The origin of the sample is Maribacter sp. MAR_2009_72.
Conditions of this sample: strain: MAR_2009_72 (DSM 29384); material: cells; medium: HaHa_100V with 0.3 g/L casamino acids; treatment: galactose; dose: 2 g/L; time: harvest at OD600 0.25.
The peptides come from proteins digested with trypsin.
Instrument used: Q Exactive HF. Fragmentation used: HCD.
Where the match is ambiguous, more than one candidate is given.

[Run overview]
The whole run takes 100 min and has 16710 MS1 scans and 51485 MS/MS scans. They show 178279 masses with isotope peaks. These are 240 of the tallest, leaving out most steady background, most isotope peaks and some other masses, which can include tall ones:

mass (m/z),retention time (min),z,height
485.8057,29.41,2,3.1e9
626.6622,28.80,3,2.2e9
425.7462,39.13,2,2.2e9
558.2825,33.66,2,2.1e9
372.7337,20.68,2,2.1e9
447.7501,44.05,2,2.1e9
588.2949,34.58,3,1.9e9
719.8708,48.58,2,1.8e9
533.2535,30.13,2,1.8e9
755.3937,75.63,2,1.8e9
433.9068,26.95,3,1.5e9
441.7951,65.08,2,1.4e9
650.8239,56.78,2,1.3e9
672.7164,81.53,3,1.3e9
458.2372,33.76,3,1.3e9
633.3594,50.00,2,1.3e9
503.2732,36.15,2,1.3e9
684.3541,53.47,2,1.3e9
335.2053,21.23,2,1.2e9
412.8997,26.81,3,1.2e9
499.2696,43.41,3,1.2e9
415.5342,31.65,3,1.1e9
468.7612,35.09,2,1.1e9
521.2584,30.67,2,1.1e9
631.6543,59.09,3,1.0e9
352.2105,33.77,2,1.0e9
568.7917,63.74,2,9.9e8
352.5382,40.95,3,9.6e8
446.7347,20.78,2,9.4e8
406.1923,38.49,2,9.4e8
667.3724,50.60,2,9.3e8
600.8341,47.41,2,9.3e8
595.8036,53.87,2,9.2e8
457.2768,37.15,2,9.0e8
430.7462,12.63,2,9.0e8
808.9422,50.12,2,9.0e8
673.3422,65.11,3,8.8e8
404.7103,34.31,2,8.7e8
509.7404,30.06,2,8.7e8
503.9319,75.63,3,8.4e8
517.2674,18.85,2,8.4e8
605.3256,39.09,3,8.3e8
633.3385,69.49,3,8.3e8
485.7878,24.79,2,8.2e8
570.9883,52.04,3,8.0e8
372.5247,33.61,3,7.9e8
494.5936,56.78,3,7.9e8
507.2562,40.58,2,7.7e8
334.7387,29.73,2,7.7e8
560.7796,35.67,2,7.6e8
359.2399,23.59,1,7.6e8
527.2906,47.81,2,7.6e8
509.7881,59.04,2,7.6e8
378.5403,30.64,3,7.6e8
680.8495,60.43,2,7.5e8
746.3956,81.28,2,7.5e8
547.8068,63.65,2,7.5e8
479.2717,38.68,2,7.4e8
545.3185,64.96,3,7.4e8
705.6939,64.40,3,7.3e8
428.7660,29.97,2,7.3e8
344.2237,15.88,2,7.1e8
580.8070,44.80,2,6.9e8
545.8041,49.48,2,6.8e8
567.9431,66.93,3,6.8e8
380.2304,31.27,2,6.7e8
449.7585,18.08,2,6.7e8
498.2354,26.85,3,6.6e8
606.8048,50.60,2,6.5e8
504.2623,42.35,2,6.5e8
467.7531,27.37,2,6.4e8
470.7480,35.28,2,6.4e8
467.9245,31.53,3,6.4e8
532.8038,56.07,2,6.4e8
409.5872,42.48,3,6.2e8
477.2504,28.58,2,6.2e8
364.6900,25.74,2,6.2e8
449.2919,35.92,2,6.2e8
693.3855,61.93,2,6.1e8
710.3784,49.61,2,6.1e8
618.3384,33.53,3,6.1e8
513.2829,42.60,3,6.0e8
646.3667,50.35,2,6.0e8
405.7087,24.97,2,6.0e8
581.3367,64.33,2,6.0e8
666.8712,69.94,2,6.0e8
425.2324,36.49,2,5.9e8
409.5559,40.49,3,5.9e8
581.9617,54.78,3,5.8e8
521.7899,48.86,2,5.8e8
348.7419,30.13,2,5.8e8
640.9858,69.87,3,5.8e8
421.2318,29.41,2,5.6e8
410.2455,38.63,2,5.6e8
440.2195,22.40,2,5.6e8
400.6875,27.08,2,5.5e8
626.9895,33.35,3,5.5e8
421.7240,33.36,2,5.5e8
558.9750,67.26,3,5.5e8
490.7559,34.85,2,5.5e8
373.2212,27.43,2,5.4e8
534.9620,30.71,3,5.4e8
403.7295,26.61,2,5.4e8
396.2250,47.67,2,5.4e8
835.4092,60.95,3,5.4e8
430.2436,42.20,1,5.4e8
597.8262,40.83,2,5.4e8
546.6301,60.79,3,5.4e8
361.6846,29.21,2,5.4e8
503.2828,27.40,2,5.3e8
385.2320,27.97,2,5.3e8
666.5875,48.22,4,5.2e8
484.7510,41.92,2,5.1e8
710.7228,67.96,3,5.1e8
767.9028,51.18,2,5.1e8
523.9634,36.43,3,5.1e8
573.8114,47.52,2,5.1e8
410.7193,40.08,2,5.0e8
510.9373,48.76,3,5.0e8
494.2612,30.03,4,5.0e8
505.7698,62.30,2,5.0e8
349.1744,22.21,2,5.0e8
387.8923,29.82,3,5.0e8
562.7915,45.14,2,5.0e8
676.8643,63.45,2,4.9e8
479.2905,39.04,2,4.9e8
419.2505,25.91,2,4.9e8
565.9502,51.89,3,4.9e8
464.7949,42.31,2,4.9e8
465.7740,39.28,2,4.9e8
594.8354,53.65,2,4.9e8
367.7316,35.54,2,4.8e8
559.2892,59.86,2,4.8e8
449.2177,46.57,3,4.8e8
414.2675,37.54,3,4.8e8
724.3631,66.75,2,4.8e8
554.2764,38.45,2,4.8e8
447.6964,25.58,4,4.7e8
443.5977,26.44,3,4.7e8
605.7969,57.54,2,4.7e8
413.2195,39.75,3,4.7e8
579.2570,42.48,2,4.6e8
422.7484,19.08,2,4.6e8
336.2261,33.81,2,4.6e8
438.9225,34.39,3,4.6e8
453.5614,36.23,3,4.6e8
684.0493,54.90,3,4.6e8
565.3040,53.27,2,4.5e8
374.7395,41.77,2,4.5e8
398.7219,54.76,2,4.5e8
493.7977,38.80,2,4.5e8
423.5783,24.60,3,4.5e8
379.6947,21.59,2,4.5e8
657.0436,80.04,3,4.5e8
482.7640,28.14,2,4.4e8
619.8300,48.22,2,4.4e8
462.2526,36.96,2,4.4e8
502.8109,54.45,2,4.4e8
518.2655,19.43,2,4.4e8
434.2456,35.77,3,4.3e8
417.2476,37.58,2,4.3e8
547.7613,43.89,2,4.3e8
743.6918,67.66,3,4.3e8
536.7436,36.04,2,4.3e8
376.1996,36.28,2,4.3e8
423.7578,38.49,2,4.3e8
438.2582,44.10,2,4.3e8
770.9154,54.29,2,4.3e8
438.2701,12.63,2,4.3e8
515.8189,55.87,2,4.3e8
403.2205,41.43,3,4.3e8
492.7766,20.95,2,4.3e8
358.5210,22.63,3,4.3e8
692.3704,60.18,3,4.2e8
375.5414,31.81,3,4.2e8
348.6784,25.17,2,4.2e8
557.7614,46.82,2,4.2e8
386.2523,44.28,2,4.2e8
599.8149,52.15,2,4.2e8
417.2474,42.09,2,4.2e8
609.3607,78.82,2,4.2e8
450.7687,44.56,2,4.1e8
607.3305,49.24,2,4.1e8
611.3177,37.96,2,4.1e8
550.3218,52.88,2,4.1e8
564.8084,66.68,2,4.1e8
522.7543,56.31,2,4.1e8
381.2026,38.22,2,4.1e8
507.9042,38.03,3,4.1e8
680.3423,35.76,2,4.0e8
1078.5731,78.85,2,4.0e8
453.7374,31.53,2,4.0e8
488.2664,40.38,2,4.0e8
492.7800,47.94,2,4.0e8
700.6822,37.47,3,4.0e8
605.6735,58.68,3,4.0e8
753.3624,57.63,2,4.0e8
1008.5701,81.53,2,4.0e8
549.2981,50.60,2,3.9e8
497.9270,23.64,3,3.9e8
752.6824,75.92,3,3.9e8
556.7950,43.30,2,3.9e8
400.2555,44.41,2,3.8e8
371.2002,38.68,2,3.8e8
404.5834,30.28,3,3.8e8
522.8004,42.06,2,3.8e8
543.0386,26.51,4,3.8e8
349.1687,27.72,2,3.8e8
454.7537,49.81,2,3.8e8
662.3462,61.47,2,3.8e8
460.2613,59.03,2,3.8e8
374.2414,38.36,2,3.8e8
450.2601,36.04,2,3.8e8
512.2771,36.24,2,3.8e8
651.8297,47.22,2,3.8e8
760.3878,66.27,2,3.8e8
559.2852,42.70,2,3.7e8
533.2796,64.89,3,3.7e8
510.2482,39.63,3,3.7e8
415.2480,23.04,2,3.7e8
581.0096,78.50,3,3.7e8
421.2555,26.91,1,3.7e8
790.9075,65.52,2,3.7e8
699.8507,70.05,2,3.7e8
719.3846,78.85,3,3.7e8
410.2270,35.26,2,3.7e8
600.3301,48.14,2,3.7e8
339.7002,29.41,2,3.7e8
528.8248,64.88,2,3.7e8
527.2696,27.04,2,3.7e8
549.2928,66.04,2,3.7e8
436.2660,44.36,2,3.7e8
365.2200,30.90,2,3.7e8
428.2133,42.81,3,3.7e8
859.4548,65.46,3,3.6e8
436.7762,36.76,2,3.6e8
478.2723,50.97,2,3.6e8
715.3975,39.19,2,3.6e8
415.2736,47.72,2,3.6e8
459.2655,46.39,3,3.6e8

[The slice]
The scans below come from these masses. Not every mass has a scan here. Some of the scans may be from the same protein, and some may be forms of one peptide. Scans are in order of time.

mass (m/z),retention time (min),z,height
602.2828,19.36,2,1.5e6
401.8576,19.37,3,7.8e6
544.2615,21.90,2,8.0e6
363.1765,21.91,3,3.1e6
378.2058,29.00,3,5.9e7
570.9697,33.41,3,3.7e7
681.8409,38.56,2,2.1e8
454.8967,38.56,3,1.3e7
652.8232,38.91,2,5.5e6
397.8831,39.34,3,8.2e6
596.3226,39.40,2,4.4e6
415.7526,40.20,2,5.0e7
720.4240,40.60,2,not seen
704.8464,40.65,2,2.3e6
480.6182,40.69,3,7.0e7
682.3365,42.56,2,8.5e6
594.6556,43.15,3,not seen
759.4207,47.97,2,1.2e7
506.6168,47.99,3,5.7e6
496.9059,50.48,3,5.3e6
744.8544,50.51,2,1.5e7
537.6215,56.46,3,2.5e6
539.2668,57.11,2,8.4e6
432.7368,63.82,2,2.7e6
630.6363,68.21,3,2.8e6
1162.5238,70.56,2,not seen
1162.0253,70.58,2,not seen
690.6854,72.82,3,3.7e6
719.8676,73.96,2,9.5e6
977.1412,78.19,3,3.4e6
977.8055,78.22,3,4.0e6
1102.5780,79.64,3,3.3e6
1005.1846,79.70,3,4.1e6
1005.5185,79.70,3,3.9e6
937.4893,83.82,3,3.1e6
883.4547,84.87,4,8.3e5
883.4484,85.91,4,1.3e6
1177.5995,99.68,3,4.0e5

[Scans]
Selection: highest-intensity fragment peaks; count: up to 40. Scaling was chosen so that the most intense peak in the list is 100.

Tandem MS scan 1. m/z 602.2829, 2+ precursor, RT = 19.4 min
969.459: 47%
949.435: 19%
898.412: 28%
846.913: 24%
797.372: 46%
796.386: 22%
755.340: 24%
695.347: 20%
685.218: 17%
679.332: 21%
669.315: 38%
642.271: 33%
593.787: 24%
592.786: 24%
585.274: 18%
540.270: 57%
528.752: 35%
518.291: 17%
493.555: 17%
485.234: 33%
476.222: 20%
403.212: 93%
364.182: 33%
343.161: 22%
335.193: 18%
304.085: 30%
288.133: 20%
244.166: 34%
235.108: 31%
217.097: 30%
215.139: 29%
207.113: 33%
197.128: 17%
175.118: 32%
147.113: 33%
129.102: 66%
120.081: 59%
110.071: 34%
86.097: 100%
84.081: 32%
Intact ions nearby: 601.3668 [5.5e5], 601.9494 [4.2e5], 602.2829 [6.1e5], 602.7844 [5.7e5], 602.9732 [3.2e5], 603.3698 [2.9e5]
Possible sequences:
1) FSATQEHPMR [0.99]
Fragment matches: Imm-H at 110.071, Imm-F at 120.081, y(1)+ at 175.118, a(2)+ at 207.113, b(2)-H2O+ at 217.097, b(2)+ at 235.108, b(3)-H2O+ at 288.133, y(3)+ at 403.212, y(8)-H2O++ at 476.222, y(8)++ at 485.234, y(9)++ at 528.752, y(4)+ at 540.270, y(5)+ at 669.315, y(6)+ at 797.372, b(8)+ at 898.412, y(8)+ at 969.459

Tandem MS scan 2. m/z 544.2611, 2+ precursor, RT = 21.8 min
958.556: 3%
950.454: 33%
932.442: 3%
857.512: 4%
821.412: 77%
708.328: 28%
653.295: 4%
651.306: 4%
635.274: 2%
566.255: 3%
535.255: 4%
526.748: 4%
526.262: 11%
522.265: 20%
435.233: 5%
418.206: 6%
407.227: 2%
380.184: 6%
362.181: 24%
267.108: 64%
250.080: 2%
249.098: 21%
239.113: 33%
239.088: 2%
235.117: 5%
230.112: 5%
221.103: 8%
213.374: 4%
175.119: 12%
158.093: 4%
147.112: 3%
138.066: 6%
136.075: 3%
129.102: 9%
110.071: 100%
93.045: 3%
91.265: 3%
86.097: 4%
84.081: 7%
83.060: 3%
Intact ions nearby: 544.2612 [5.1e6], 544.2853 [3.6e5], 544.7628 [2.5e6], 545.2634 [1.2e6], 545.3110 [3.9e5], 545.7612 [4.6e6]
Possible sequences:
1) HELGESPYR [0.99]
Fragment matches: Imm-L/I at 86.097, Imm-H at 110.071, Imm-Y at 136.075, y(1)-NH3+ at 158.093, y(1)+ at 175.119, a(2)+ at 239.113, b(2)-H2O+ at 249.098, b(2)+ at 267.108, b(3)-H2O+ at 362.181, y(3)-NH3+ at 418.206, y(3)+ at 435.233, y(4)+ at 522.265, precursor-H2O++ at 535.255, b(5)+ at 566.255, b(6)-H2O+ at 635.274, y(5)+ at 651.306, y(6)+ at 708.328, y(7)+ at 821.412, y(8)-H2O+ at 932.442, y(8)+ at 950.454

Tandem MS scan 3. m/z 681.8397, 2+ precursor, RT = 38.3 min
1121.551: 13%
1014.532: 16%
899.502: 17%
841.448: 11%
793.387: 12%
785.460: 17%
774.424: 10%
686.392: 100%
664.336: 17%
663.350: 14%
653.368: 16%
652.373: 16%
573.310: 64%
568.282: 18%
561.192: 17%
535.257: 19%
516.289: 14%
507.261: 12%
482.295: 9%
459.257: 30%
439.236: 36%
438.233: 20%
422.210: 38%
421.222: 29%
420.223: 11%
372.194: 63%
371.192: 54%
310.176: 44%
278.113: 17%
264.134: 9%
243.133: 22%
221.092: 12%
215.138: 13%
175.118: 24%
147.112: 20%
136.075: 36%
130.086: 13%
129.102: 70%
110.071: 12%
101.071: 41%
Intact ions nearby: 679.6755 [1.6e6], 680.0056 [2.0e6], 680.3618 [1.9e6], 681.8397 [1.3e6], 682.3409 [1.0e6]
Possible sequences:
1) YGGADNVLGGANVR [0.99]
Fragment matches: Imm-Y at 136.075, y(1)+ at 175.118, b(2)+ at 221.092, b(3)+ at 278.113, y(5)+ at 516.289, b(6)-NH3+ at 561.192, y(6)+ at 573.310, y(7)+ at 686.392, y(8)+ at 785.460, y(9)+ at 899.502, y(10)+ at 1014.532

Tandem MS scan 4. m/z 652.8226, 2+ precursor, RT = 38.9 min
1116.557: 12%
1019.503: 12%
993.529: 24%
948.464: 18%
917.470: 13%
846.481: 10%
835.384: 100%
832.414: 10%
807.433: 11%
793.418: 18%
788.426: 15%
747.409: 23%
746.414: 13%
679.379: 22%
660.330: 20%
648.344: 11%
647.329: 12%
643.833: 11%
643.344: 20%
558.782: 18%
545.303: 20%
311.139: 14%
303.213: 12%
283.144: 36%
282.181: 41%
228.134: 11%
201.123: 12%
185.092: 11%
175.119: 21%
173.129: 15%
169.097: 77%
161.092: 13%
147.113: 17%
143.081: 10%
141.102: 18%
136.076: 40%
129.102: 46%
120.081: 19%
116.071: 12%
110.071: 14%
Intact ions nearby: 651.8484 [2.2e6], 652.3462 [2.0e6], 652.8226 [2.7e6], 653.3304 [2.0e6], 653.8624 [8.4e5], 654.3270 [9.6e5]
Possible sequences:
1) STPALPEMTTEK [0.90]
Fragment matches: y(1)-H2O+ at 129.102, y(1)+ at 147.113, a(2)+ at 161.092, internal PAL at 282.181, y(10)++ at 558.782, y(7)+ at 835.384, y(8)+ at 948.464, y(9)+ at 1019.503, y(10)+ at 1116.557

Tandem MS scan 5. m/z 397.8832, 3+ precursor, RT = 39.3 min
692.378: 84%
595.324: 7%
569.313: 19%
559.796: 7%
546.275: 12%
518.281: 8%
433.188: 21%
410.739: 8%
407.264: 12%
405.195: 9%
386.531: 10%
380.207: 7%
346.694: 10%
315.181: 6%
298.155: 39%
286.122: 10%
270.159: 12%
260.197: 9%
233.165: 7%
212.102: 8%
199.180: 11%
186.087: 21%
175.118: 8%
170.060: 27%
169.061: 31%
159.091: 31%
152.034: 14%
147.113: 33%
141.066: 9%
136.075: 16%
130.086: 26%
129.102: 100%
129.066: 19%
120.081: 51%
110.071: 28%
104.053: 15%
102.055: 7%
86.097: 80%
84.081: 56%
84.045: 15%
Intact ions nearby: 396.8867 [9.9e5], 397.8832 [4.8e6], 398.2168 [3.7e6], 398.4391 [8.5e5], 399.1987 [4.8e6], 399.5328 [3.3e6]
Possible sequences:
1) GQWKPGMFIK [0.99]
Fragment matches: Imm-Q-NH3 at 84.045, Imm-K-NH3 at 84.081, Imm-L/I at 86.097, Imm-M at 104.053, Imm-F at 120.081, y(1)-H2O+ at 129.102, y(1)-NH3+ at 130.086, y(1)+ at 147.113, Imm-W at 159.091, b(2)-NH3+ at 169.061, b(2)+ at 186.087, y(2)+ at 260.197, internal PGM at 286.122, internal WK at 315.181, y(6)++ at 346.694, y(3)+ at 407.264, y(7)++ at 410.739, internal PGMF at 433.188, internal PGMFI at 546.275, y(5)+ at 595.324, y(6)+ at 692.378

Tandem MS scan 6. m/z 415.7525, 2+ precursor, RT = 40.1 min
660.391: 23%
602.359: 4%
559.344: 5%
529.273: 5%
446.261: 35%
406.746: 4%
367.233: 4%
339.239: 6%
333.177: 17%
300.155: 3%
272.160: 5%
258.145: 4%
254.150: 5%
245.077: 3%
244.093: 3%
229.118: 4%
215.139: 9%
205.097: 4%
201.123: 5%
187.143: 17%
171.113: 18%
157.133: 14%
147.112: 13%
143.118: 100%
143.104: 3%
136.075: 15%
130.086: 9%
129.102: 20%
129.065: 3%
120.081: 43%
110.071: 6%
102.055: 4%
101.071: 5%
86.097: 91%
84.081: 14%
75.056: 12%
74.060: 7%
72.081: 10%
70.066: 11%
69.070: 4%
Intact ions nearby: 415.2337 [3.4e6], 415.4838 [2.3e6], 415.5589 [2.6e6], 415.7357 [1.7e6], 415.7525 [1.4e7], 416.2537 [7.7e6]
Possible sequences:
1) GITILGEK [0.99]
Fragment matches: Imm-T at 74.060, Imm-K-NH3 at 84.081, Imm-L/I at 86.097, Imm-E at 102.055, y(1)-H2O+ at 129.102, y(1)-NH3+ at 130.086, a(2)+ at 143.118, y(1)+ at 147.112, b(2)+ at 171.113, internal IT-CO at 187.143, internal IT at 215.139, b(3)-H2O+ at 254.150, y(2)-H2O+ at 258.145, b(3)+ at 272.160, internal LGE at 300.155, y(3)+ at 333.177, b(4)-H2O+ at 367.233, precursor-H2O++ at 406.746, y(4)+ at 446.261, y(5)+ at 559.344, y(6)+ at 660.391

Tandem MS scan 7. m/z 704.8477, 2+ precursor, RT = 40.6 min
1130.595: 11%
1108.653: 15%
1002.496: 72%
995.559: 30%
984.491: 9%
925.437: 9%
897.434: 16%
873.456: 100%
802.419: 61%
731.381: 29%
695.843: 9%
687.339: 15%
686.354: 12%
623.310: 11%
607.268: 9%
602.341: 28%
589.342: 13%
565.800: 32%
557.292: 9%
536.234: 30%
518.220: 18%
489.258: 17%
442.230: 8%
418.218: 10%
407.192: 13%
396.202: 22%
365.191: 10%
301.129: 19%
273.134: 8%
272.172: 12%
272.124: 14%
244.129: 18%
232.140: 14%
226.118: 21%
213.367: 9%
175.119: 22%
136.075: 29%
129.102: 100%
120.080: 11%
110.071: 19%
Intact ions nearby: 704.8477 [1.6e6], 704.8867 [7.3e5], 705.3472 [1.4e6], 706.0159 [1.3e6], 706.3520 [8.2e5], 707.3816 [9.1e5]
Possible sequences:
1) YDKEAAELAWGR [0.99]
Fragment matches: Imm-Y at 136.075, y(1)+ at 175.119, y(2)+ at 232.140, internal DK at 244.129, internal EAA at 272.124, b(3)+ at 407.192, y(3)+ at 418.218, y(4)+ at 489.258, b(4)-H2O+ at 518.220, b(4)+ at 536.234, y(10)-NH3++ at 557.292, y(10)++ at 565.800, y(5)+ at 602.341, b(5)+ at 607.268, y(11)++ at 623.310, precursor-H2O++ at 695.843, y(6)+ at 731.381, y(7)+ at 802.419, y(8)+ at 873.456, y(9)-H2O+ at 984.491, y(9)+ at 1002.496, y(10)+ at 1130.595

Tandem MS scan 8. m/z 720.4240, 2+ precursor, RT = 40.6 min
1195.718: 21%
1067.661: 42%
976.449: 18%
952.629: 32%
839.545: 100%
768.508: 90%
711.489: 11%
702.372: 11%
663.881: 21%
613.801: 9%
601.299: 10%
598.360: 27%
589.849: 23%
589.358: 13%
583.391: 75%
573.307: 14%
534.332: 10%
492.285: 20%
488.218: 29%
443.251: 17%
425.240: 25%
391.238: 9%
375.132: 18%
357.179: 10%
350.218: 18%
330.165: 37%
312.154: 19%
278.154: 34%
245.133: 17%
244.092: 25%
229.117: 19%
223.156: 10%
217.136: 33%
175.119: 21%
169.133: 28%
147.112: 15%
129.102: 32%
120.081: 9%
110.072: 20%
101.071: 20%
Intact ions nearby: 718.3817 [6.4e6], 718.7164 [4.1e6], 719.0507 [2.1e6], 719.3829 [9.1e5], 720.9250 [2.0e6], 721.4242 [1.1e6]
Possible sequences:
1) LMQDLAGKPVIVR [0.99]
Fragment matches: Imm-Q at 101.071, y(1)+ at 175.119, a(2)+ at 217.136, internal DL at 229.117, internal QD at 244.092, b(2)+ at 245.133, internal QDL at 357.179, internal MQD at 375.132, b(4)+ at 488.218, y(10)++ at 534.332, a(5)+ at 573.307, y(5)+ at 583.391, y(11)-H2O++ at 589.358, y(11)-NH3++ at 589.849, y(11)++ at 598.360, b(5)+ at 601.299, y(12)++ at 663.881, y(6)+ at 711.489, y(7)+ at 768.508, y(8)+ at 839.545, y(9)+ at 952.629, y(10)+ at 1067.661, y(11)+ at 1195.718

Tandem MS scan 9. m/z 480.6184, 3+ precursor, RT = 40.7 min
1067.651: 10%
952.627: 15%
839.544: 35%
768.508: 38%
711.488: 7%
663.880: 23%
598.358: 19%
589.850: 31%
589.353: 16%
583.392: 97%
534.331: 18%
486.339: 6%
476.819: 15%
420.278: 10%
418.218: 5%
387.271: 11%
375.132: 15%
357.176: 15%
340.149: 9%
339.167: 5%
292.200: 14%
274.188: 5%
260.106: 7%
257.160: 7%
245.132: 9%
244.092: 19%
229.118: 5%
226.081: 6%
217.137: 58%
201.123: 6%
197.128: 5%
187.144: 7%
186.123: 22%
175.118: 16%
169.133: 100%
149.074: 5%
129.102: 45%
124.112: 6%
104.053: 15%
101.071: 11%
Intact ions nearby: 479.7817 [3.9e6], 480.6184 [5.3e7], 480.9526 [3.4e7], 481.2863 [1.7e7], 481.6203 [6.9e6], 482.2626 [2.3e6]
The same neutral mass as scan 8, at another charge and at about the same time. The peaks in common include that scan's y(6)+, y(7)+, y(8)+, y(9)+, y(10)+, y(10)++, y(11)++ and y(12)++.
Possible sequences:
1) LMQDLAGKPVIVR [0.99]
Fragment matches: Imm-Q at 101.071, Imm-M at 104.053, internal PV-CO at 169.133, y(1)+ at 175.118, internal GK at 186.123, internal PV at 197.128, internal DL-CO at 201.123, a(2)+ at 217.137, internal DL at 229.118, internal QD at 244.092, b(2)+ at 245.132, y(2)-NH3+ at 257.160, internal MQ at 260.106, y(2)+ at 274.188, y(5)++ at 292.200, internal QDL at 357.176, internal MQD at 375.132, y(3)+ at 387.271, y(8)++ at 420.278, y(9)++ at 476.819, y(4)+ at 486.339, y(10)++ at 534.331, y(5)+ at 583.392, y(11)-H2O++ at 589.353, y(11)-NH3++ at 589.850, y(11)++ at 598.358, y(12)++ at 663.880, y(6)+ at 711.488, y(7)+ at 768.508, y(8)+ at 839.544, y(9)+ at 952.627, y(10)+ at 1067.651

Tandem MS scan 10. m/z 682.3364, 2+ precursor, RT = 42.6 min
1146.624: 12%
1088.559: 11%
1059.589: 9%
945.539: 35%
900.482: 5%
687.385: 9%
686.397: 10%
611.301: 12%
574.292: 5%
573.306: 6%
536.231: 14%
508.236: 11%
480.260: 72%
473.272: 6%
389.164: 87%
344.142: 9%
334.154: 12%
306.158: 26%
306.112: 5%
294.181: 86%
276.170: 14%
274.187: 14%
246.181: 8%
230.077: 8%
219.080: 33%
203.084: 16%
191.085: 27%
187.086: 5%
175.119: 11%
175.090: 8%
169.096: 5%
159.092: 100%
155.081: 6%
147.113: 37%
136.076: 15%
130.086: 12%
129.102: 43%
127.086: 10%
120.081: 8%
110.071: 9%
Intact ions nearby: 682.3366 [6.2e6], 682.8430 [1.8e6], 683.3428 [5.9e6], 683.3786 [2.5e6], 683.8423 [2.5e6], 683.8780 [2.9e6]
Possible sequences:
1) YGGADNVLGGAN[+0.9840]VR [0.35]
2) YGGADN[+0.9840]VLGGANVR [0.30]
3) none of these [0.35]
Fragment matches, assuming the first: Imm-Y at 136.076, y(1)+ at 175.119, b(2)-H2O+ at 203.084, y(2)+ at 274.187, y(6)+ at 574.292, y(7)+ at 687.385, y(9)+ at 900.482

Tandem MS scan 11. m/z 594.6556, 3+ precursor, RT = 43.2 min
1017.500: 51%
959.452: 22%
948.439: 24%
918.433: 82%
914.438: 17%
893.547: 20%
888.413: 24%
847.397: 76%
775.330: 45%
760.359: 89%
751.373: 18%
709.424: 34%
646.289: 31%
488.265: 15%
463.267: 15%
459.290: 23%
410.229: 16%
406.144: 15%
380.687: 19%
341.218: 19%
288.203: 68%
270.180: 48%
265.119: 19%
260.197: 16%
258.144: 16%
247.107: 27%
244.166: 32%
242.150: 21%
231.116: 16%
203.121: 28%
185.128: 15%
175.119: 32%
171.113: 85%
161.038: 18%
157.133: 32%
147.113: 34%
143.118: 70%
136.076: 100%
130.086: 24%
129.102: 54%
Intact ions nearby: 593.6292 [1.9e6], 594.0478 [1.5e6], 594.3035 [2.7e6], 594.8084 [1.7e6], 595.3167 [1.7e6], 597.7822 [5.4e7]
Possible sequences: not identified

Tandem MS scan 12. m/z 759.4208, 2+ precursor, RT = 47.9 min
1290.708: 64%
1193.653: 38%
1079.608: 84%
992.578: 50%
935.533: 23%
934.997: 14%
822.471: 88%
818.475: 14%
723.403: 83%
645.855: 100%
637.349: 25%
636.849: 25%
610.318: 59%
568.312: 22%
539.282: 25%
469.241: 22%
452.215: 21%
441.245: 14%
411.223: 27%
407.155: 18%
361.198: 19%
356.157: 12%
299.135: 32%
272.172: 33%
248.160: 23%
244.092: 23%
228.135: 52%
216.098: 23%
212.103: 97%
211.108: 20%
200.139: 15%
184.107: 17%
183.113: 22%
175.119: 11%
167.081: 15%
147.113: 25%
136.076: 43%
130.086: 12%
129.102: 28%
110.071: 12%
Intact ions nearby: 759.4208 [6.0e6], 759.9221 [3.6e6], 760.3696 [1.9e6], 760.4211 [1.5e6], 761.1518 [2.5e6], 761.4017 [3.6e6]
Possible sequences:
1) INPNSGLVLAQYTK [0.99]
Fragment matches: y(1)-H2O+ at 129.102, y(1)-NH3+ at 130.086, Imm-Y at 136.076, y(1)+ at 147.113, internal NP-CO at 184.107, a(2)+ at 200.139, b(2)-NH3+ at 211.108, internal NP at 212.103, b(2)+ at 228.135, y(2)+ at 248.160, internal PNS at 299.135, internal PNSG at 356.157, y(3)+ at 411.223, internal PNSGL at 469.241, y(4)+ at 539.282, internal PNSGLV at 568.312, y(5)+ at 610.318, y(12)-H2O++ at 636.849, y(12)-H2O++ isotope at 637.349, y(12)++ at 645.855, y(6)+ at 723.403, y(7)+ at 822.471, y(9)+ at 992.578, y(10)+ at 1079.608, y(11)+ at 1193.653, y(12)+ at 1290.708

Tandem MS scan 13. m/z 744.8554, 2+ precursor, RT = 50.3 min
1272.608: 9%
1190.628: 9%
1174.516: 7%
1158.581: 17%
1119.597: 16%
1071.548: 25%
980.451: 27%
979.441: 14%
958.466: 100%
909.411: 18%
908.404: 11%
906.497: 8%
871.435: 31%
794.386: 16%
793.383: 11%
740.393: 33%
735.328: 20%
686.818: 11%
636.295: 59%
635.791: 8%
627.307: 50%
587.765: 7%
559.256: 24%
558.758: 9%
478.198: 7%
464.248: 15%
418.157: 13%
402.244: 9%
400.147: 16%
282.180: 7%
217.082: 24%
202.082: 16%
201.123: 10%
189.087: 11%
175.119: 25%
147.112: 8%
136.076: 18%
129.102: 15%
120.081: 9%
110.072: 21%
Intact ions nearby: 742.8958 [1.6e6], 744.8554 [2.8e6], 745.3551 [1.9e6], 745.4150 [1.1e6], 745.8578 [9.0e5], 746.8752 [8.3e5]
Possible sequences:
1) TDNSLSMIYTSTR [0.99]
Fragment matches: Imm-Y at 136.076, y(1)+ at 175.119, a(2)+ at 189.087, internal SL at 201.123, internal NS at 202.082, b(2)+ at 217.082, b(4)-H2O+ at 400.147, b(4)+ at 418.157, y(4)+ at 464.248, y(5)+ at 627.307, y(6)+ at 740.393, y(7)+ at 871.435, y(8)+ at 958.466, y(9)+ at 1071.548, y(10)+ at 1158.581

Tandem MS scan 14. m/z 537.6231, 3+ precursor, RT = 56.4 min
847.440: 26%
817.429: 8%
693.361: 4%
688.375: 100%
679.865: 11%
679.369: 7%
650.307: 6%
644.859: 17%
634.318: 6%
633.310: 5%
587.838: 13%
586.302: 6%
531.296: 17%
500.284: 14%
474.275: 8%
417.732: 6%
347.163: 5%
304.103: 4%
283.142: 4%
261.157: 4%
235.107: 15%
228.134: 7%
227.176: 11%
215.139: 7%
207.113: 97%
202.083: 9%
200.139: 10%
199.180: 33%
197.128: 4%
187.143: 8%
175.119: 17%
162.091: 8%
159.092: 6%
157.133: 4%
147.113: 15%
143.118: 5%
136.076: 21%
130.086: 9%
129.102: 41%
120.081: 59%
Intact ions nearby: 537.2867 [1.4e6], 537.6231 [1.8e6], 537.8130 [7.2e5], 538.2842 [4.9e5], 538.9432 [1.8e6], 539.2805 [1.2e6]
Possible sequences: no reliable match

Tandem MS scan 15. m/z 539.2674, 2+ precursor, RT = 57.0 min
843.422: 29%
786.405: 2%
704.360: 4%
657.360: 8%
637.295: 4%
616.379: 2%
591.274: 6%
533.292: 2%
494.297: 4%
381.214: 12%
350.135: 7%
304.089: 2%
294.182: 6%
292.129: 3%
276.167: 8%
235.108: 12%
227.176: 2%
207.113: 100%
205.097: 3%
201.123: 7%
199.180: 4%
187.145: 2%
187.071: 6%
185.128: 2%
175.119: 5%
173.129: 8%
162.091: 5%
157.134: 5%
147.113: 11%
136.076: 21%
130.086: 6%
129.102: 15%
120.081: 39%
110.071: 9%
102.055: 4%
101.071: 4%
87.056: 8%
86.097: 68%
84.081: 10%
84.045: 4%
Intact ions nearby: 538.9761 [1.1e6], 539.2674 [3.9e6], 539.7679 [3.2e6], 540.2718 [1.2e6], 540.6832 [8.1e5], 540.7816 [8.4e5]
Possible sequences:
1) SFGEYLSFK [0.99]
Fragment matches: Imm-E-H2O at 84.045, Imm-K-NH3 at 84.081, Imm-L/I at 86.097, Imm-E at 102.055, Imm-F at 120.081, y(1)-H2O+ at 129.102, y(1)-NH3+ at 130.086, Imm-Y at 136.076, y(1)+ at 147.113, internal LS-CO at 173.129, internal GE at 187.071, internal LS at 201.123, internal FG at 205.097, a(2)+ at 207.113, b(2)+ at 235.108, b(3)+ at 292.129, y(2)+ at 294.182, internal GEY at 350.135, y(3)+ at 381.214, y(4)+ at 494.297, y(5)+ at 657.360, y(6)+ at 786.405, y(7)+ at 843.422

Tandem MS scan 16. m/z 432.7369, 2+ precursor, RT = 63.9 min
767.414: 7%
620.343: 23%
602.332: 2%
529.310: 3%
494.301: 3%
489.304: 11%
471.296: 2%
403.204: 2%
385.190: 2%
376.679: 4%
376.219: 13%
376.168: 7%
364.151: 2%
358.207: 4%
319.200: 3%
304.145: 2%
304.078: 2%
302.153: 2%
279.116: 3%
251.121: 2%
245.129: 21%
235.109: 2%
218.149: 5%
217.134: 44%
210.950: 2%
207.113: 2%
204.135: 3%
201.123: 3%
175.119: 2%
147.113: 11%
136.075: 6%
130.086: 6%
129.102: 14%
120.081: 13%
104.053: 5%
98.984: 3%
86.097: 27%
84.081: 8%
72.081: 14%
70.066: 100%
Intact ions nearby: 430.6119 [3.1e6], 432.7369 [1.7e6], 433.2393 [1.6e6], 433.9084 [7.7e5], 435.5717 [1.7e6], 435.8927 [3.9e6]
Possible sequences: unassigned

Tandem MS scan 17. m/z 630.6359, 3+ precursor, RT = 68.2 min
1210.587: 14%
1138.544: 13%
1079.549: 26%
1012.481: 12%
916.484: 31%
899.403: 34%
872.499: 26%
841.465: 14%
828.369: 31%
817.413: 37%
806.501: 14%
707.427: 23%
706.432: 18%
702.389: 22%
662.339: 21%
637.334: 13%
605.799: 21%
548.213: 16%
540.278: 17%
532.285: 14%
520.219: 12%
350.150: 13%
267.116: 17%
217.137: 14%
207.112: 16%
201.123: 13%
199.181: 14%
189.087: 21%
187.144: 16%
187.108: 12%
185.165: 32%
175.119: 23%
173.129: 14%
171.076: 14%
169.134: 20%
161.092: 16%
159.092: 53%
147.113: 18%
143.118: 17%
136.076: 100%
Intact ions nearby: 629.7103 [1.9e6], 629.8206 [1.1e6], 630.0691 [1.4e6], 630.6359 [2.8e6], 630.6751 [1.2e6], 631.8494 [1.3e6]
Possible sequences:
1) ESYWLMYVDAVNKDR via the M+1 peak [0.99]
Fragment matches: Imm-Y at 136.076, Imm-W at 159.092, y(1)+ at 175.119, a(2)+ at 189.087, internal YW at 350.150, y(4)+ at 532.285, y(9)++ at 540.278, b(4)-H2O+ at 548.213, y(10)++ at 605.799, y(11)++ at 662.339, y(6)+ at 702.389, y(7)+ at 817.413, y(8)+ at 916.484, y(9)+ at 1079.549, y(10)+ at 1210.587

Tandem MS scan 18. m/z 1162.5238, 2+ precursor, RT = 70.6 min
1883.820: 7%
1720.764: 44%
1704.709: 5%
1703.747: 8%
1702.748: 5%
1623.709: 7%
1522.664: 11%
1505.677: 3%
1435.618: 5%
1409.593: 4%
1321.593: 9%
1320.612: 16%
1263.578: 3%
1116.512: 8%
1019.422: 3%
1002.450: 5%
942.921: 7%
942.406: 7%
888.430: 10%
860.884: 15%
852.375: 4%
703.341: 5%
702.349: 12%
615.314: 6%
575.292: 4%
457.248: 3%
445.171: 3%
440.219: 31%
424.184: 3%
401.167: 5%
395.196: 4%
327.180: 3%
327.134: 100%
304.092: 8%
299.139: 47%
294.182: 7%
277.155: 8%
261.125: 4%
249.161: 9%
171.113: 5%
Possible sequences:
1) YYIYPTSDGFNNWSGTYFK via the M+1 peak [0.99]
Fragment matches: internal YP at 261.125, y(2)-NH3+ at 277.155, y(2)+ at 294.182, a(2)+ at 299.139, b(2)+ at 327.134, internal PTSD at 401.167, b(3)+ at 440.219, y(3)+ at 457.248, y(5)+ at 615.314, y(6)+ at 702.349, y(15)-NH3++ at 852.375, y(15)++ at 860.884, y(16)++ at 942.406, y(9)+ at 1116.512, y(10)+ at 1263.578, y(11)+ at 1320.612, b(12)+ at 1435.618, y(13)+ at 1522.664, y(14)+ at 1623.709, y(15)-H2O+ at 1702.748, y(15)-NH3+ at 1703.747, y(15)+ at 1720.764, y(16)+ at 1883.820

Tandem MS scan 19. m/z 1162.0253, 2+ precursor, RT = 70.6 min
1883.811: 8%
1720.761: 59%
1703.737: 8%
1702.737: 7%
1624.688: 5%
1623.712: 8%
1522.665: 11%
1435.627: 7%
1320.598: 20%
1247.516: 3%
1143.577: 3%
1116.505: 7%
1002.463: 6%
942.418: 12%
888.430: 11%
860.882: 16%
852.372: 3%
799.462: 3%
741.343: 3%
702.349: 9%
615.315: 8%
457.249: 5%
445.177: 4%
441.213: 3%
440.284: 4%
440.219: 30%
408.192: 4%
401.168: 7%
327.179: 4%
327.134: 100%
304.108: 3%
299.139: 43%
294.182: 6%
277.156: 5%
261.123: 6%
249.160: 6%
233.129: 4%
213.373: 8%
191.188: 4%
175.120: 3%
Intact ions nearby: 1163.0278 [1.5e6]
Possible sequences:
1) YYIYPTSDGFNNWSGTYFK [0.99]
Fragment matches: internal YP-CO at 233.129, internal YP at 261.123, y(2)-NH3+ at 277.156, y(2)+ at 294.182, a(2)+ at 299.139, b(2)+ at 327.134, internal PTSD at 401.168, b(3)+ at 440.219, y(3)+ at 457.249, y(5)+ at 615.315, y(6)+ at 702.349, y(15)-NH3++ at 852.372, y(15)++ at 860.882, b(7)+ at 888.430, y(16)++ at 942.418, y(8)+ at 1002.463, y(9)+ at 1116.505, y(11)+ at 1320.598, b(12)+ at 1435.627, y(13)+ at 1522.665, y(14)+ at 1623.712, y(15)-H2O+ at 1702.737, y(15)-NH3+ at 1703.737, y(15)+ at 1720.761, y(16)+ at 1883.811

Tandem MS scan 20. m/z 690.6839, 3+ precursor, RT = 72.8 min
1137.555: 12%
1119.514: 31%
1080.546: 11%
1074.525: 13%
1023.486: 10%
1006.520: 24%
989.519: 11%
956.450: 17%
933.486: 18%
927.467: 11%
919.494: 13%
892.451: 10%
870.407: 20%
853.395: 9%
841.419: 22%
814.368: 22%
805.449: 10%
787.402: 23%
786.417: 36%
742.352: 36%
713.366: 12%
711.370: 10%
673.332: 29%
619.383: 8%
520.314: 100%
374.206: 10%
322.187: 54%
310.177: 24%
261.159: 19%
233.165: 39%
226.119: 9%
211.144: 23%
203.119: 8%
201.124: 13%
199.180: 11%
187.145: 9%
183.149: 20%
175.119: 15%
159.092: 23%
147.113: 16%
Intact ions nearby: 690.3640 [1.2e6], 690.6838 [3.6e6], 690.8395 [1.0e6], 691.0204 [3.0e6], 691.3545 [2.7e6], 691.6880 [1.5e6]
Possible sequences:
1) NKDMLALFMSNDAVPLYK [0.99]
Fragment matches: y(1)+ at 147.113, b(2)-NH3+ at 226.119, y(2)+ at 310.177, internal PLY at 374.206, y(4)+ at 520.314, y(5)+ at 619.383, b(6)+ at 673.332, b(7)+ at 786.417, y(7)+ at 805.449, y(8)+ at 919.494, b(8)+ at 933.486, y(9)+ at 1006.520, y(10)+ at 1137.555

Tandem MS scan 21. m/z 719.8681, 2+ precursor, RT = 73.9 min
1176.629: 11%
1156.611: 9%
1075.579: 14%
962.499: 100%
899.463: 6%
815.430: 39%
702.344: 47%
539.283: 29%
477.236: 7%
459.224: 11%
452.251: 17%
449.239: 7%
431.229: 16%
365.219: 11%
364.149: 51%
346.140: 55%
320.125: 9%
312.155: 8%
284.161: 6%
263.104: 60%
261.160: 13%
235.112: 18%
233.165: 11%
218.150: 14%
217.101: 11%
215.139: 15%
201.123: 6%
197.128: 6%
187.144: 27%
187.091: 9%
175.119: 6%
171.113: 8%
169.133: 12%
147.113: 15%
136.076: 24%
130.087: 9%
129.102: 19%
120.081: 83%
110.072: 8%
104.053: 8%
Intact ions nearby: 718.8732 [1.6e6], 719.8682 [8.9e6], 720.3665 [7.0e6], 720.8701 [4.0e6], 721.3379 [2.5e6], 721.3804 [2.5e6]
Possible sequences:
1) FDTIFLYSSFAK [0.99]
Fragment matches: Imm-F at 120.081, y(1)-H2O+ at 129.102, y(1)-NH3+ at 130.087, Imm-Y at 136.076, y(1)+ at 147.113, internal TI-CO at 187.144, internal TI-H2O at 197.128, y(2)-NH3+ at 201.123, internal TI at 215.139, y(2)+ at 218.150, internal IF-CO at 233.165, internal IF at 261.160, b(2)+ at 263.104, b(3)-H2O+ at 346.140, b(3)+ at 364.149, y(3)+ at 365.219, a(4)+ at 449.239, y(4)+ at 452.251, b(4)-H2O+ at 459.224, b(4)+ at 477.236, y(5)+ at 539.283, y(6)+ at 702.344, y(7)+ at 815.430, y(8)+ at 962.499, y(9)+ at 1075.579, y(10)+ at 1176.629

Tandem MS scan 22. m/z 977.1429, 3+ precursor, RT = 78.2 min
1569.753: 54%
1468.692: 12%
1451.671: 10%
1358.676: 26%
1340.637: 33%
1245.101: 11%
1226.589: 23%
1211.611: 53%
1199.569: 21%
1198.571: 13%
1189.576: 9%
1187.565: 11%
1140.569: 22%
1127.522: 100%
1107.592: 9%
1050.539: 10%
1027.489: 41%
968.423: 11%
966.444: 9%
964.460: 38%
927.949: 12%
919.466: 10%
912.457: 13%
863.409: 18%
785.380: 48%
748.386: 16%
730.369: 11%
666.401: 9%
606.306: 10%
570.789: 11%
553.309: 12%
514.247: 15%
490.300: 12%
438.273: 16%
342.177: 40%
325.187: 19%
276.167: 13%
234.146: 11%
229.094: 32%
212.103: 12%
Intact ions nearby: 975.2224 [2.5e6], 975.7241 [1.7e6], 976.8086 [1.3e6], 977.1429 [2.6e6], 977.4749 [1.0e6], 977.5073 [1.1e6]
Possible sequences:
1) NNLVFMNEIGLDPGLDHMSAMQVIDR [0.90]
Fragment matches: b(2)+ at 229.094, b(3)+ at 342.177, y(14)++ at 785.380, y(8)+ at 919.466, y(17)++ at 927.949, y(10)+ at 1187.565, y(14)+ at 1569.753

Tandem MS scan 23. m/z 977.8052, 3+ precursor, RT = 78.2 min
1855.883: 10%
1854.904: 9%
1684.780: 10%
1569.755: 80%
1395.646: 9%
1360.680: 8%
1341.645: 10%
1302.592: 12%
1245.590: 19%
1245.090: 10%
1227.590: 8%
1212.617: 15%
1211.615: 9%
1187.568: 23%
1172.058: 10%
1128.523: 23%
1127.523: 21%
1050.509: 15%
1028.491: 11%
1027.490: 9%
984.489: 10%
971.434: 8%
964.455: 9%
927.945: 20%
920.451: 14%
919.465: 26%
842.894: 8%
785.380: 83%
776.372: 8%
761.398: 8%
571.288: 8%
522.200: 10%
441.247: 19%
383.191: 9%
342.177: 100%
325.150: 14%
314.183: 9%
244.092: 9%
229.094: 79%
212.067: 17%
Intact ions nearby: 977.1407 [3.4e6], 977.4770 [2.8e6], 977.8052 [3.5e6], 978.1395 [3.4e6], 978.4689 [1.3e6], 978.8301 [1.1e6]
Possible sequences:
1) NNLVFMNEIGLDPGLDHMSAMQVIDR via the M+2 peak [0.60]
2) NNLVFMN[+0.9840]EIGLDPGLDHMSAMQVIDR via the M+1 peak [0.30]
Fragment matches, assuming the first: b(2)-NH3+ at 212.067, b(2)+ at 229.094, internal NE at 244.092, a(3)+ at 314.183, b(3)-NH3+ at 325.150, b(3)+ at 342.177, internal GLDP at 383.191, b(4)+ at 441.247, internal FMNE at 522.200, b(5)-NH3+ at 571.288, y(6)+ at 761.398, y(14)-H2O++ at 776.372, y(14)++ at 785.380, y(15)++ at 842.894, y(8)+ at 919.465, y(17)++ at 927.945, y(18)++ at 984.489, y(9)+ at 1050.509, y(10)+ at 1187.568, y(22)++ at 1245.090, y(22)++ isotope at 1245.590, y(11)+ at 1302.592, y(14)+ at 1569.755, y(15)+ at 1684.780

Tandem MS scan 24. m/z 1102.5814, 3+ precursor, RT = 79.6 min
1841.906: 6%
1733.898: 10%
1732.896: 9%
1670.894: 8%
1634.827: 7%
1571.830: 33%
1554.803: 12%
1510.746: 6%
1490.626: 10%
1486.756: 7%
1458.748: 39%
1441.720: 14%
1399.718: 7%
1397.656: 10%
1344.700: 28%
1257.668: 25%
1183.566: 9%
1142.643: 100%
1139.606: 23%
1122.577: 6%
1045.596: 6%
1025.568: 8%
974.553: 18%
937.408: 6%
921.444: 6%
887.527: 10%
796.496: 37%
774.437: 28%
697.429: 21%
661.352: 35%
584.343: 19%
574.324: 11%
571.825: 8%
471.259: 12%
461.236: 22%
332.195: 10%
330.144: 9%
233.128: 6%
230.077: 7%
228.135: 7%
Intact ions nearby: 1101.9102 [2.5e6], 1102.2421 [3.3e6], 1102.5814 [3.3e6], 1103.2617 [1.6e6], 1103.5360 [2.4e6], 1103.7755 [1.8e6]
Possible sequences:
1) KNDILLVNDNPYSFVLNSDPASILSIENAK via the M+2 peak [0.99]
Fragment matches: internal LN at 228.135, internal ND at 230.077, y(3)+ at 332.195, y(4)+ at 461.236, b(4)+ at 471.259, y(11)++ at 571.825, y(5)+ at 574.324, b(5)+ at 584.343, y(6)+ at 661.352, b(6)+ at 697.429, y(7)+ at 774.437, b(7)+ at 796.496, y(8)+ at 887.527, y(9)+ at 974.553, b(9)+ at 1025.568, y(10)+ at 1045.596, b(10)-NH3+ at 1122.577, b(10)+ at 1139.606, y(11)+ at 1142.643, y(12)+ at 1257.668, y(13)+ at 1344.700, b(12)+ at 1399.718, y(14)-NH3+ at 1441.720, y(14)+ at 1458.748, b(13)+ at 1486.756, y(15)-NH3+ at 1554.803, y(15)+ at 1571.830, y(16)+ at 1670.894, b(15)+ at 1732.896, b(15)+ isotope at 1733.898

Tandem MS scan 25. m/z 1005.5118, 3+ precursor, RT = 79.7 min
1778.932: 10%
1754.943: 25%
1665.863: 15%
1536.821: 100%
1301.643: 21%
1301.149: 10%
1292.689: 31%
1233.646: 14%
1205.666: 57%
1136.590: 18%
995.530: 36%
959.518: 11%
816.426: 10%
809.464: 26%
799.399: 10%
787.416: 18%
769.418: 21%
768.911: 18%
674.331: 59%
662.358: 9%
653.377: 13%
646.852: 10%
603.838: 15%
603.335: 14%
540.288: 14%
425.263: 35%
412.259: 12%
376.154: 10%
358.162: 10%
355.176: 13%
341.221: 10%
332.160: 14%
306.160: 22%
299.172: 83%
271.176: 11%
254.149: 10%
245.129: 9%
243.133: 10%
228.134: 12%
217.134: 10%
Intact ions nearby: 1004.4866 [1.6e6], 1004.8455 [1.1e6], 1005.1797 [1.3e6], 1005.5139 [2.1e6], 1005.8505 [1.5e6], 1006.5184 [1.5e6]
Possible sequences:
1) ANLIANFNNFDLEPFSPLGEGVIDHIR via the M+2 peak [0.45]
2) ANLIAN[+0.9840]FNNFDLEPFSPLGEGVIDHIR via the M+1 peak [0.15]
3) ANLIANFN[+0.9840]NFDLEPFSPLGEGVIDHIR via the M+1 peak [0.15]
4) ANLIANFNN[+0.9840]FDLEPFSPLGEGVIDHIR via the M+1 peak [0.15]
Fragment matches, assuming the first: internal PF-CO at 217.134, internal NL at 228.134, internal LE at 243.133, internal PF at 245.129, a(3)+ at 271.176, b(3)+ at 299.172, internal PFS at 332.160, internal NLI at 341.221, internal DLE at 358.162, b(4)+ at 412.259, y(3)+ at 425.263, y(4)+ at 540.288, y(11)++ at 603.335, y(11)++ isotope at 603.838, y(12)++ at 646.852, y(5)+ at 653.377, y(14)++ at 768.911, y(14)++ isotope at 769.418, y(7)+ at 809.464, y(9)+ at 995.530, y(11)+ at 1205.666, y(12)+ at 1292.689, y(23)++ at 1301.149, y(23)++ isotope at 1301.643, y(14)+ at 1536.821, y(15)+ at 1665.863, y(16)+ at 1778.932

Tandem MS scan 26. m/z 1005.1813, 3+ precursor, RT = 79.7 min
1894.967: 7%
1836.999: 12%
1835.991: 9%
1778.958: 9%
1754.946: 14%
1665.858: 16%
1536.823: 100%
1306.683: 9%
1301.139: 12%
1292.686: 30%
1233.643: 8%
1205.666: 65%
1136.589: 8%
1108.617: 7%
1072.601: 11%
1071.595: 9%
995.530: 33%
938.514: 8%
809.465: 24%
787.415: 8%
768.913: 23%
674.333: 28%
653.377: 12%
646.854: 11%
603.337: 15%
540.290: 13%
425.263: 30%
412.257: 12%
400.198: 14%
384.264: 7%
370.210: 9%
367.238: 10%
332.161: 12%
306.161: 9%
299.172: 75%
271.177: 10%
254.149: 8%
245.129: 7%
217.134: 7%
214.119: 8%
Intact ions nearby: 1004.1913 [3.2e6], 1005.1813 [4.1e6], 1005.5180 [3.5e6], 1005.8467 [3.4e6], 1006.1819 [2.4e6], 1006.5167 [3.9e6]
Possible sequences:
1) ANLIANFNNFDLEPFSPLGEGVIDHIR via the M+1 peak [0.98]
Fragment matches: internal PF-CO at 217.134, internal PF at 245.129, a(3)+ at 271.177, b(3)+ at 299.172, internal PFS at 332.161, a(4)+ at 384.264, b(4)+ at 412.257, y(3)+ at 425.263, y(4)+ at 540.290, y(11)++ at 603.337, y(12)++ at 646.854, y(5)+ at 653.377, y(14)++ at 768.913, y(7)+ at 809.465, y(8)+ at 938.514, y(9)+ at 995.530, y(10)+ at 1108.617, y(11)+ at 1205.666, y(23)++ at 1301.139, y(14)+ at 1536.823, y(15)+ at 1665.858, y(16)+ at 1778.958

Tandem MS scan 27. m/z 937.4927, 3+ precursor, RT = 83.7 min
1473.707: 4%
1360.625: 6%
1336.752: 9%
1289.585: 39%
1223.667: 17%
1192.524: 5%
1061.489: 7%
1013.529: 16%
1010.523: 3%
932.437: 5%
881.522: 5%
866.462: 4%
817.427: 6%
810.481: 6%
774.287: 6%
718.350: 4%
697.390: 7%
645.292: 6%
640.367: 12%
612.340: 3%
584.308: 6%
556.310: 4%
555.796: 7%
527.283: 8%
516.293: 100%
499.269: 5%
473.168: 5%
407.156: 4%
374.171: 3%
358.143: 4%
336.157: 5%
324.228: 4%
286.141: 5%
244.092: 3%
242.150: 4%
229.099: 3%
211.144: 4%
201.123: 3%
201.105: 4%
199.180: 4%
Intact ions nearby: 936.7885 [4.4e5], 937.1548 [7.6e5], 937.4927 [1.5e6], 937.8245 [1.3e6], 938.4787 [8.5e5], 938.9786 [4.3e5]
Possible sequences:
1) IGDIQLPEFPLLLAPMEDVSDPPFR via the M+1 peak [0.99]
Fragment matches: internal PM-CO at 201.105, internal LP at 211.144, internal PM at 229.099, internal IQ at 242.150, b(3)+ at 286.141, internal PLL at 324.228, internal PME at 358.143, internal PEF at 374.171, internal PMED at 473.168, y(4)-NH3+ at 499.269, y(4)+ at 516.293, b(5)+ at 527.283, internal PEFPL at 584.308, b(6)+ at 640.367, y(11)++ at 645.292, internal PEFPLL at 697.390, y(6)+ at 718.350, y(7)+ at 817.427, b(8)+ at 866.462, b(9)+ at 1013.529, y(9)+ at 1061.489, y(10)+ at 1192.524, b(11)+ at 1223.667, y(11)+ at 1289.585, b(12)+ at 1336.752, y(12)+ at 1360.625, y(13)+ at 1473.707

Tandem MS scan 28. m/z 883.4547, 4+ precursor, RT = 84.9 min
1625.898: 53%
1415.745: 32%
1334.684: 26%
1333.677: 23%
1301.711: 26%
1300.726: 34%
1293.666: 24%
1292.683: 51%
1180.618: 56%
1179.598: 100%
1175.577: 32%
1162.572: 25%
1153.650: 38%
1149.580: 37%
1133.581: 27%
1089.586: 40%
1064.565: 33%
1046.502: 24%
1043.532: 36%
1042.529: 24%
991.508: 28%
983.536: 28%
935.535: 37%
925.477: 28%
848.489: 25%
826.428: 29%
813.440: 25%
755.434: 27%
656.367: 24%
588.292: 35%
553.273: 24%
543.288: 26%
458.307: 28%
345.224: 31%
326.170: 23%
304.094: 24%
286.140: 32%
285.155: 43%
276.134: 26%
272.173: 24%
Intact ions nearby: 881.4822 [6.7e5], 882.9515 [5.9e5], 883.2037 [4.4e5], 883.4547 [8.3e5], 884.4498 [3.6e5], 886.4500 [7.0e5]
Possible sequences:
1) NGLVSMIDNTFASPVNQNPIDFGIDIVIHSATK via the M+3 peak [0.80]
2) none of these [0.20]
Fragment matches: b(3)+ at 285.155, internal GID at 286.140, internal PID at 326.170, y(5)+ at 543.288, internal PVNQN at 553.273, y(6)+ at 656.367, y(7)+ at 755.434, y(15)++ at 813.440, y(17)-H2O++ at 925.477, y(9)+ at 983.536, y(18)++ at 991.508, y(20)++ at 1089.586, y(11)+ at 1153.650, y(24)++ at 1292.683, y(12)+ at 1300.726, y(13)+ at 1415.745, y(15)+ at 1625.898

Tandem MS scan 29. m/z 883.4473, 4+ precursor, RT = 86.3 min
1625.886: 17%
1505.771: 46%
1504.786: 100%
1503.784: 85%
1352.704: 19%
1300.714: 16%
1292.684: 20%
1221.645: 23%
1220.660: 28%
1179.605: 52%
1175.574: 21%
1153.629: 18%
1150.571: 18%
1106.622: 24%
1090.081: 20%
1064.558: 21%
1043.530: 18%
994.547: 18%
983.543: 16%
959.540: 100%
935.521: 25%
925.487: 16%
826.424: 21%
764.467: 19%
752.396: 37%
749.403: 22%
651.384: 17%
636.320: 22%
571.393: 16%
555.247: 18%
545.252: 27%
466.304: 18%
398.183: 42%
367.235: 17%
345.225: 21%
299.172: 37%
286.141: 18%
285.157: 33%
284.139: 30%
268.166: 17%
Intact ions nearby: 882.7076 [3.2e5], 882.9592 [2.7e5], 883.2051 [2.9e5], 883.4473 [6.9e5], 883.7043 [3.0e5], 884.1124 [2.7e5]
Possible sequences:
1) NGLVSMIDNTFASPVN[+0.9840]QNPIDFGIDIVIHSATK via the M+2 peak [0.15]
2) NGLVSMIDNTFASPVNQN[+0.9840]PIDFGIDIVIHSATK via the M+2 peak [0.15]
3) N[+0.9840]GLVSMIDNTFASPVNQNPIDFGIDIVIHSATK via the M+2 peak [0.15]
4) NGLVSMIDN[+0.9840]TFASPVNQNPIDFGIDIVIHSATK via the M+2 peak [0.05]
5) none of these [0.50]
Fragment matches, assuming the first: b(3)+ at 285.157, y(17)-H2O++ at 925.487, y(9)+ at 983.543, y(20)++ at 1090.081, y(12)+ at 1300.714, y(15)+ at 1625.886

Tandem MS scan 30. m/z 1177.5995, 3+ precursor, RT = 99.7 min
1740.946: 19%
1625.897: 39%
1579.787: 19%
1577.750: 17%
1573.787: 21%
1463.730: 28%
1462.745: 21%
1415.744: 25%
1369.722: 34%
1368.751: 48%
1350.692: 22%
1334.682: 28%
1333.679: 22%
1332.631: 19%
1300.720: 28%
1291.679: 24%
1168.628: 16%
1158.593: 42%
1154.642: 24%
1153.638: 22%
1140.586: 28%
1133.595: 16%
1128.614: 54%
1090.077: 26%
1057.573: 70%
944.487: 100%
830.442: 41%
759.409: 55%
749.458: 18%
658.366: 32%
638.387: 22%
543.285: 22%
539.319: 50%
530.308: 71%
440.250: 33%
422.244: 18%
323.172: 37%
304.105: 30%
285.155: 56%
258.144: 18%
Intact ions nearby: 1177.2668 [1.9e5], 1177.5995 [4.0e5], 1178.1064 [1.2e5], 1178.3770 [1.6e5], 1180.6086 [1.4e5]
Possible sequences:
1) NGLVSMIDNTFASPVN[+0.9840]QNPIDFGIDIVIHSATK via the M+2 peak [0.35]
2) NGLVSMIDNTFASPVNQN[+0.9840]PIDFGIDIVIHSATK via the M+2 peak [0.30]
3) NGLVSMIDNTFASPVNQNPIDFGIDIVIHSATK via the M+3 peak [0.10]
4) NGLVSMIDNTFASPVNQ[+0.9840]NPIDFGIDIVIHSATK via the M+2 peak [0.10]
Fragment matches, assuming the first: b(3)+ at 285.155, y(5)+ at 543.285, y(20)++ at 1090.077, y(21)++ at 1133.595, y(11)+ at 1153.638, y(11)+ isotope at 1154.642, y(12)+ at 1300.720, b(13)-H2O+ at 1332.631, y(13)+ at 1415.744, y(15)+ at 1625.897

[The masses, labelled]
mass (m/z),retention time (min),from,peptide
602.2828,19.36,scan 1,FSATQEHPMR
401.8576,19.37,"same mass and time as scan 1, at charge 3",FSATQEHPMR
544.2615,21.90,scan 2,HELGESPYR
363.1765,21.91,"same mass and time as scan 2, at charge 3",HELGESPYR
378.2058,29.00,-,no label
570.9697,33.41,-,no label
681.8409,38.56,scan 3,YGGADNVLGGANVR
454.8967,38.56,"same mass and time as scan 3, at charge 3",YGGADNVLGGANVR
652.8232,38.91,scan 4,STPALPEMTTEK
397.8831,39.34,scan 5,GQWKPGMFIK
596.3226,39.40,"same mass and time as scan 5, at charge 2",GQWKPGMFIK
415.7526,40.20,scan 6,GITILGEK
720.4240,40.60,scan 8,LMQDLAGKPVIVR
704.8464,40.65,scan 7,YDKEAAELAWGR
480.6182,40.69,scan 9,LMQDLAGKPVIVR
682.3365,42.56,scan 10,YGGADNVLGGAN[+0.9840]VR (only a guess)
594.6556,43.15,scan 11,no label
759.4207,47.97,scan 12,INPNSGLVLAQYTK
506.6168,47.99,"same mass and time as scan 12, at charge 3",INPNSGLVLAQYTK
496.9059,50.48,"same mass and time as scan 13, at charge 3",TDNSLSMIYTSTR
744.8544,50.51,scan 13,TDNSLSMIYTSTR
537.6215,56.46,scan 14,no label
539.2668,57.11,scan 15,SFGEYLSFK
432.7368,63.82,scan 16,no label
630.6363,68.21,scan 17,ESYWLMYVDAVNKDR via the M+1 peak
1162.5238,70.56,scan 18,YYIYPTSDGFNNWSGTYFK via the M+1 peak
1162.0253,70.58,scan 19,YYIYPTSDGFNNWSGTYFK
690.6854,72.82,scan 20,NKDMLALFMSNDAVPLYK
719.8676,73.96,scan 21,FDTIFLYSSFAK
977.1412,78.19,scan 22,NNLVFMNEIGLDPGLDHMSAMQVIDR
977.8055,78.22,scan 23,NNLVFMNEIGLDPGLDHMSAMQVIDR via the M+2 peak (uncertain)
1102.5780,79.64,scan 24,KNDILLVNDNPYSFVLNSDPASILSIENAK via the M+2 peak
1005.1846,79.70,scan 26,ANLIANFNNFDLEPFSPLGEGVIDHIR via the M+1 peak
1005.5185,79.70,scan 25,ANLIANFNNFDLEPFSPLGEGVIDHIR via the M+2 peak (uncertain)
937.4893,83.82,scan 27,IGDIQLPEFPLLLAPMEDVSDPPFR via the M+1 peak
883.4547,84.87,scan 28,NGLVSMIDNTFASPVNQNPIDFGIDIVIHSATK via the M+3 peak (uncertain)
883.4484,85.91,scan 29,NGLVSMIDNTFASPVN[+0.9840]QNPIDFGIDIVIHSATK via the M+2 peak (only a guess)
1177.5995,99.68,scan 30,NGLVSMIDNTFASPVN[+0.9840]QNPIDFGIDIVIHSATK via the M+2 peak (uncertain)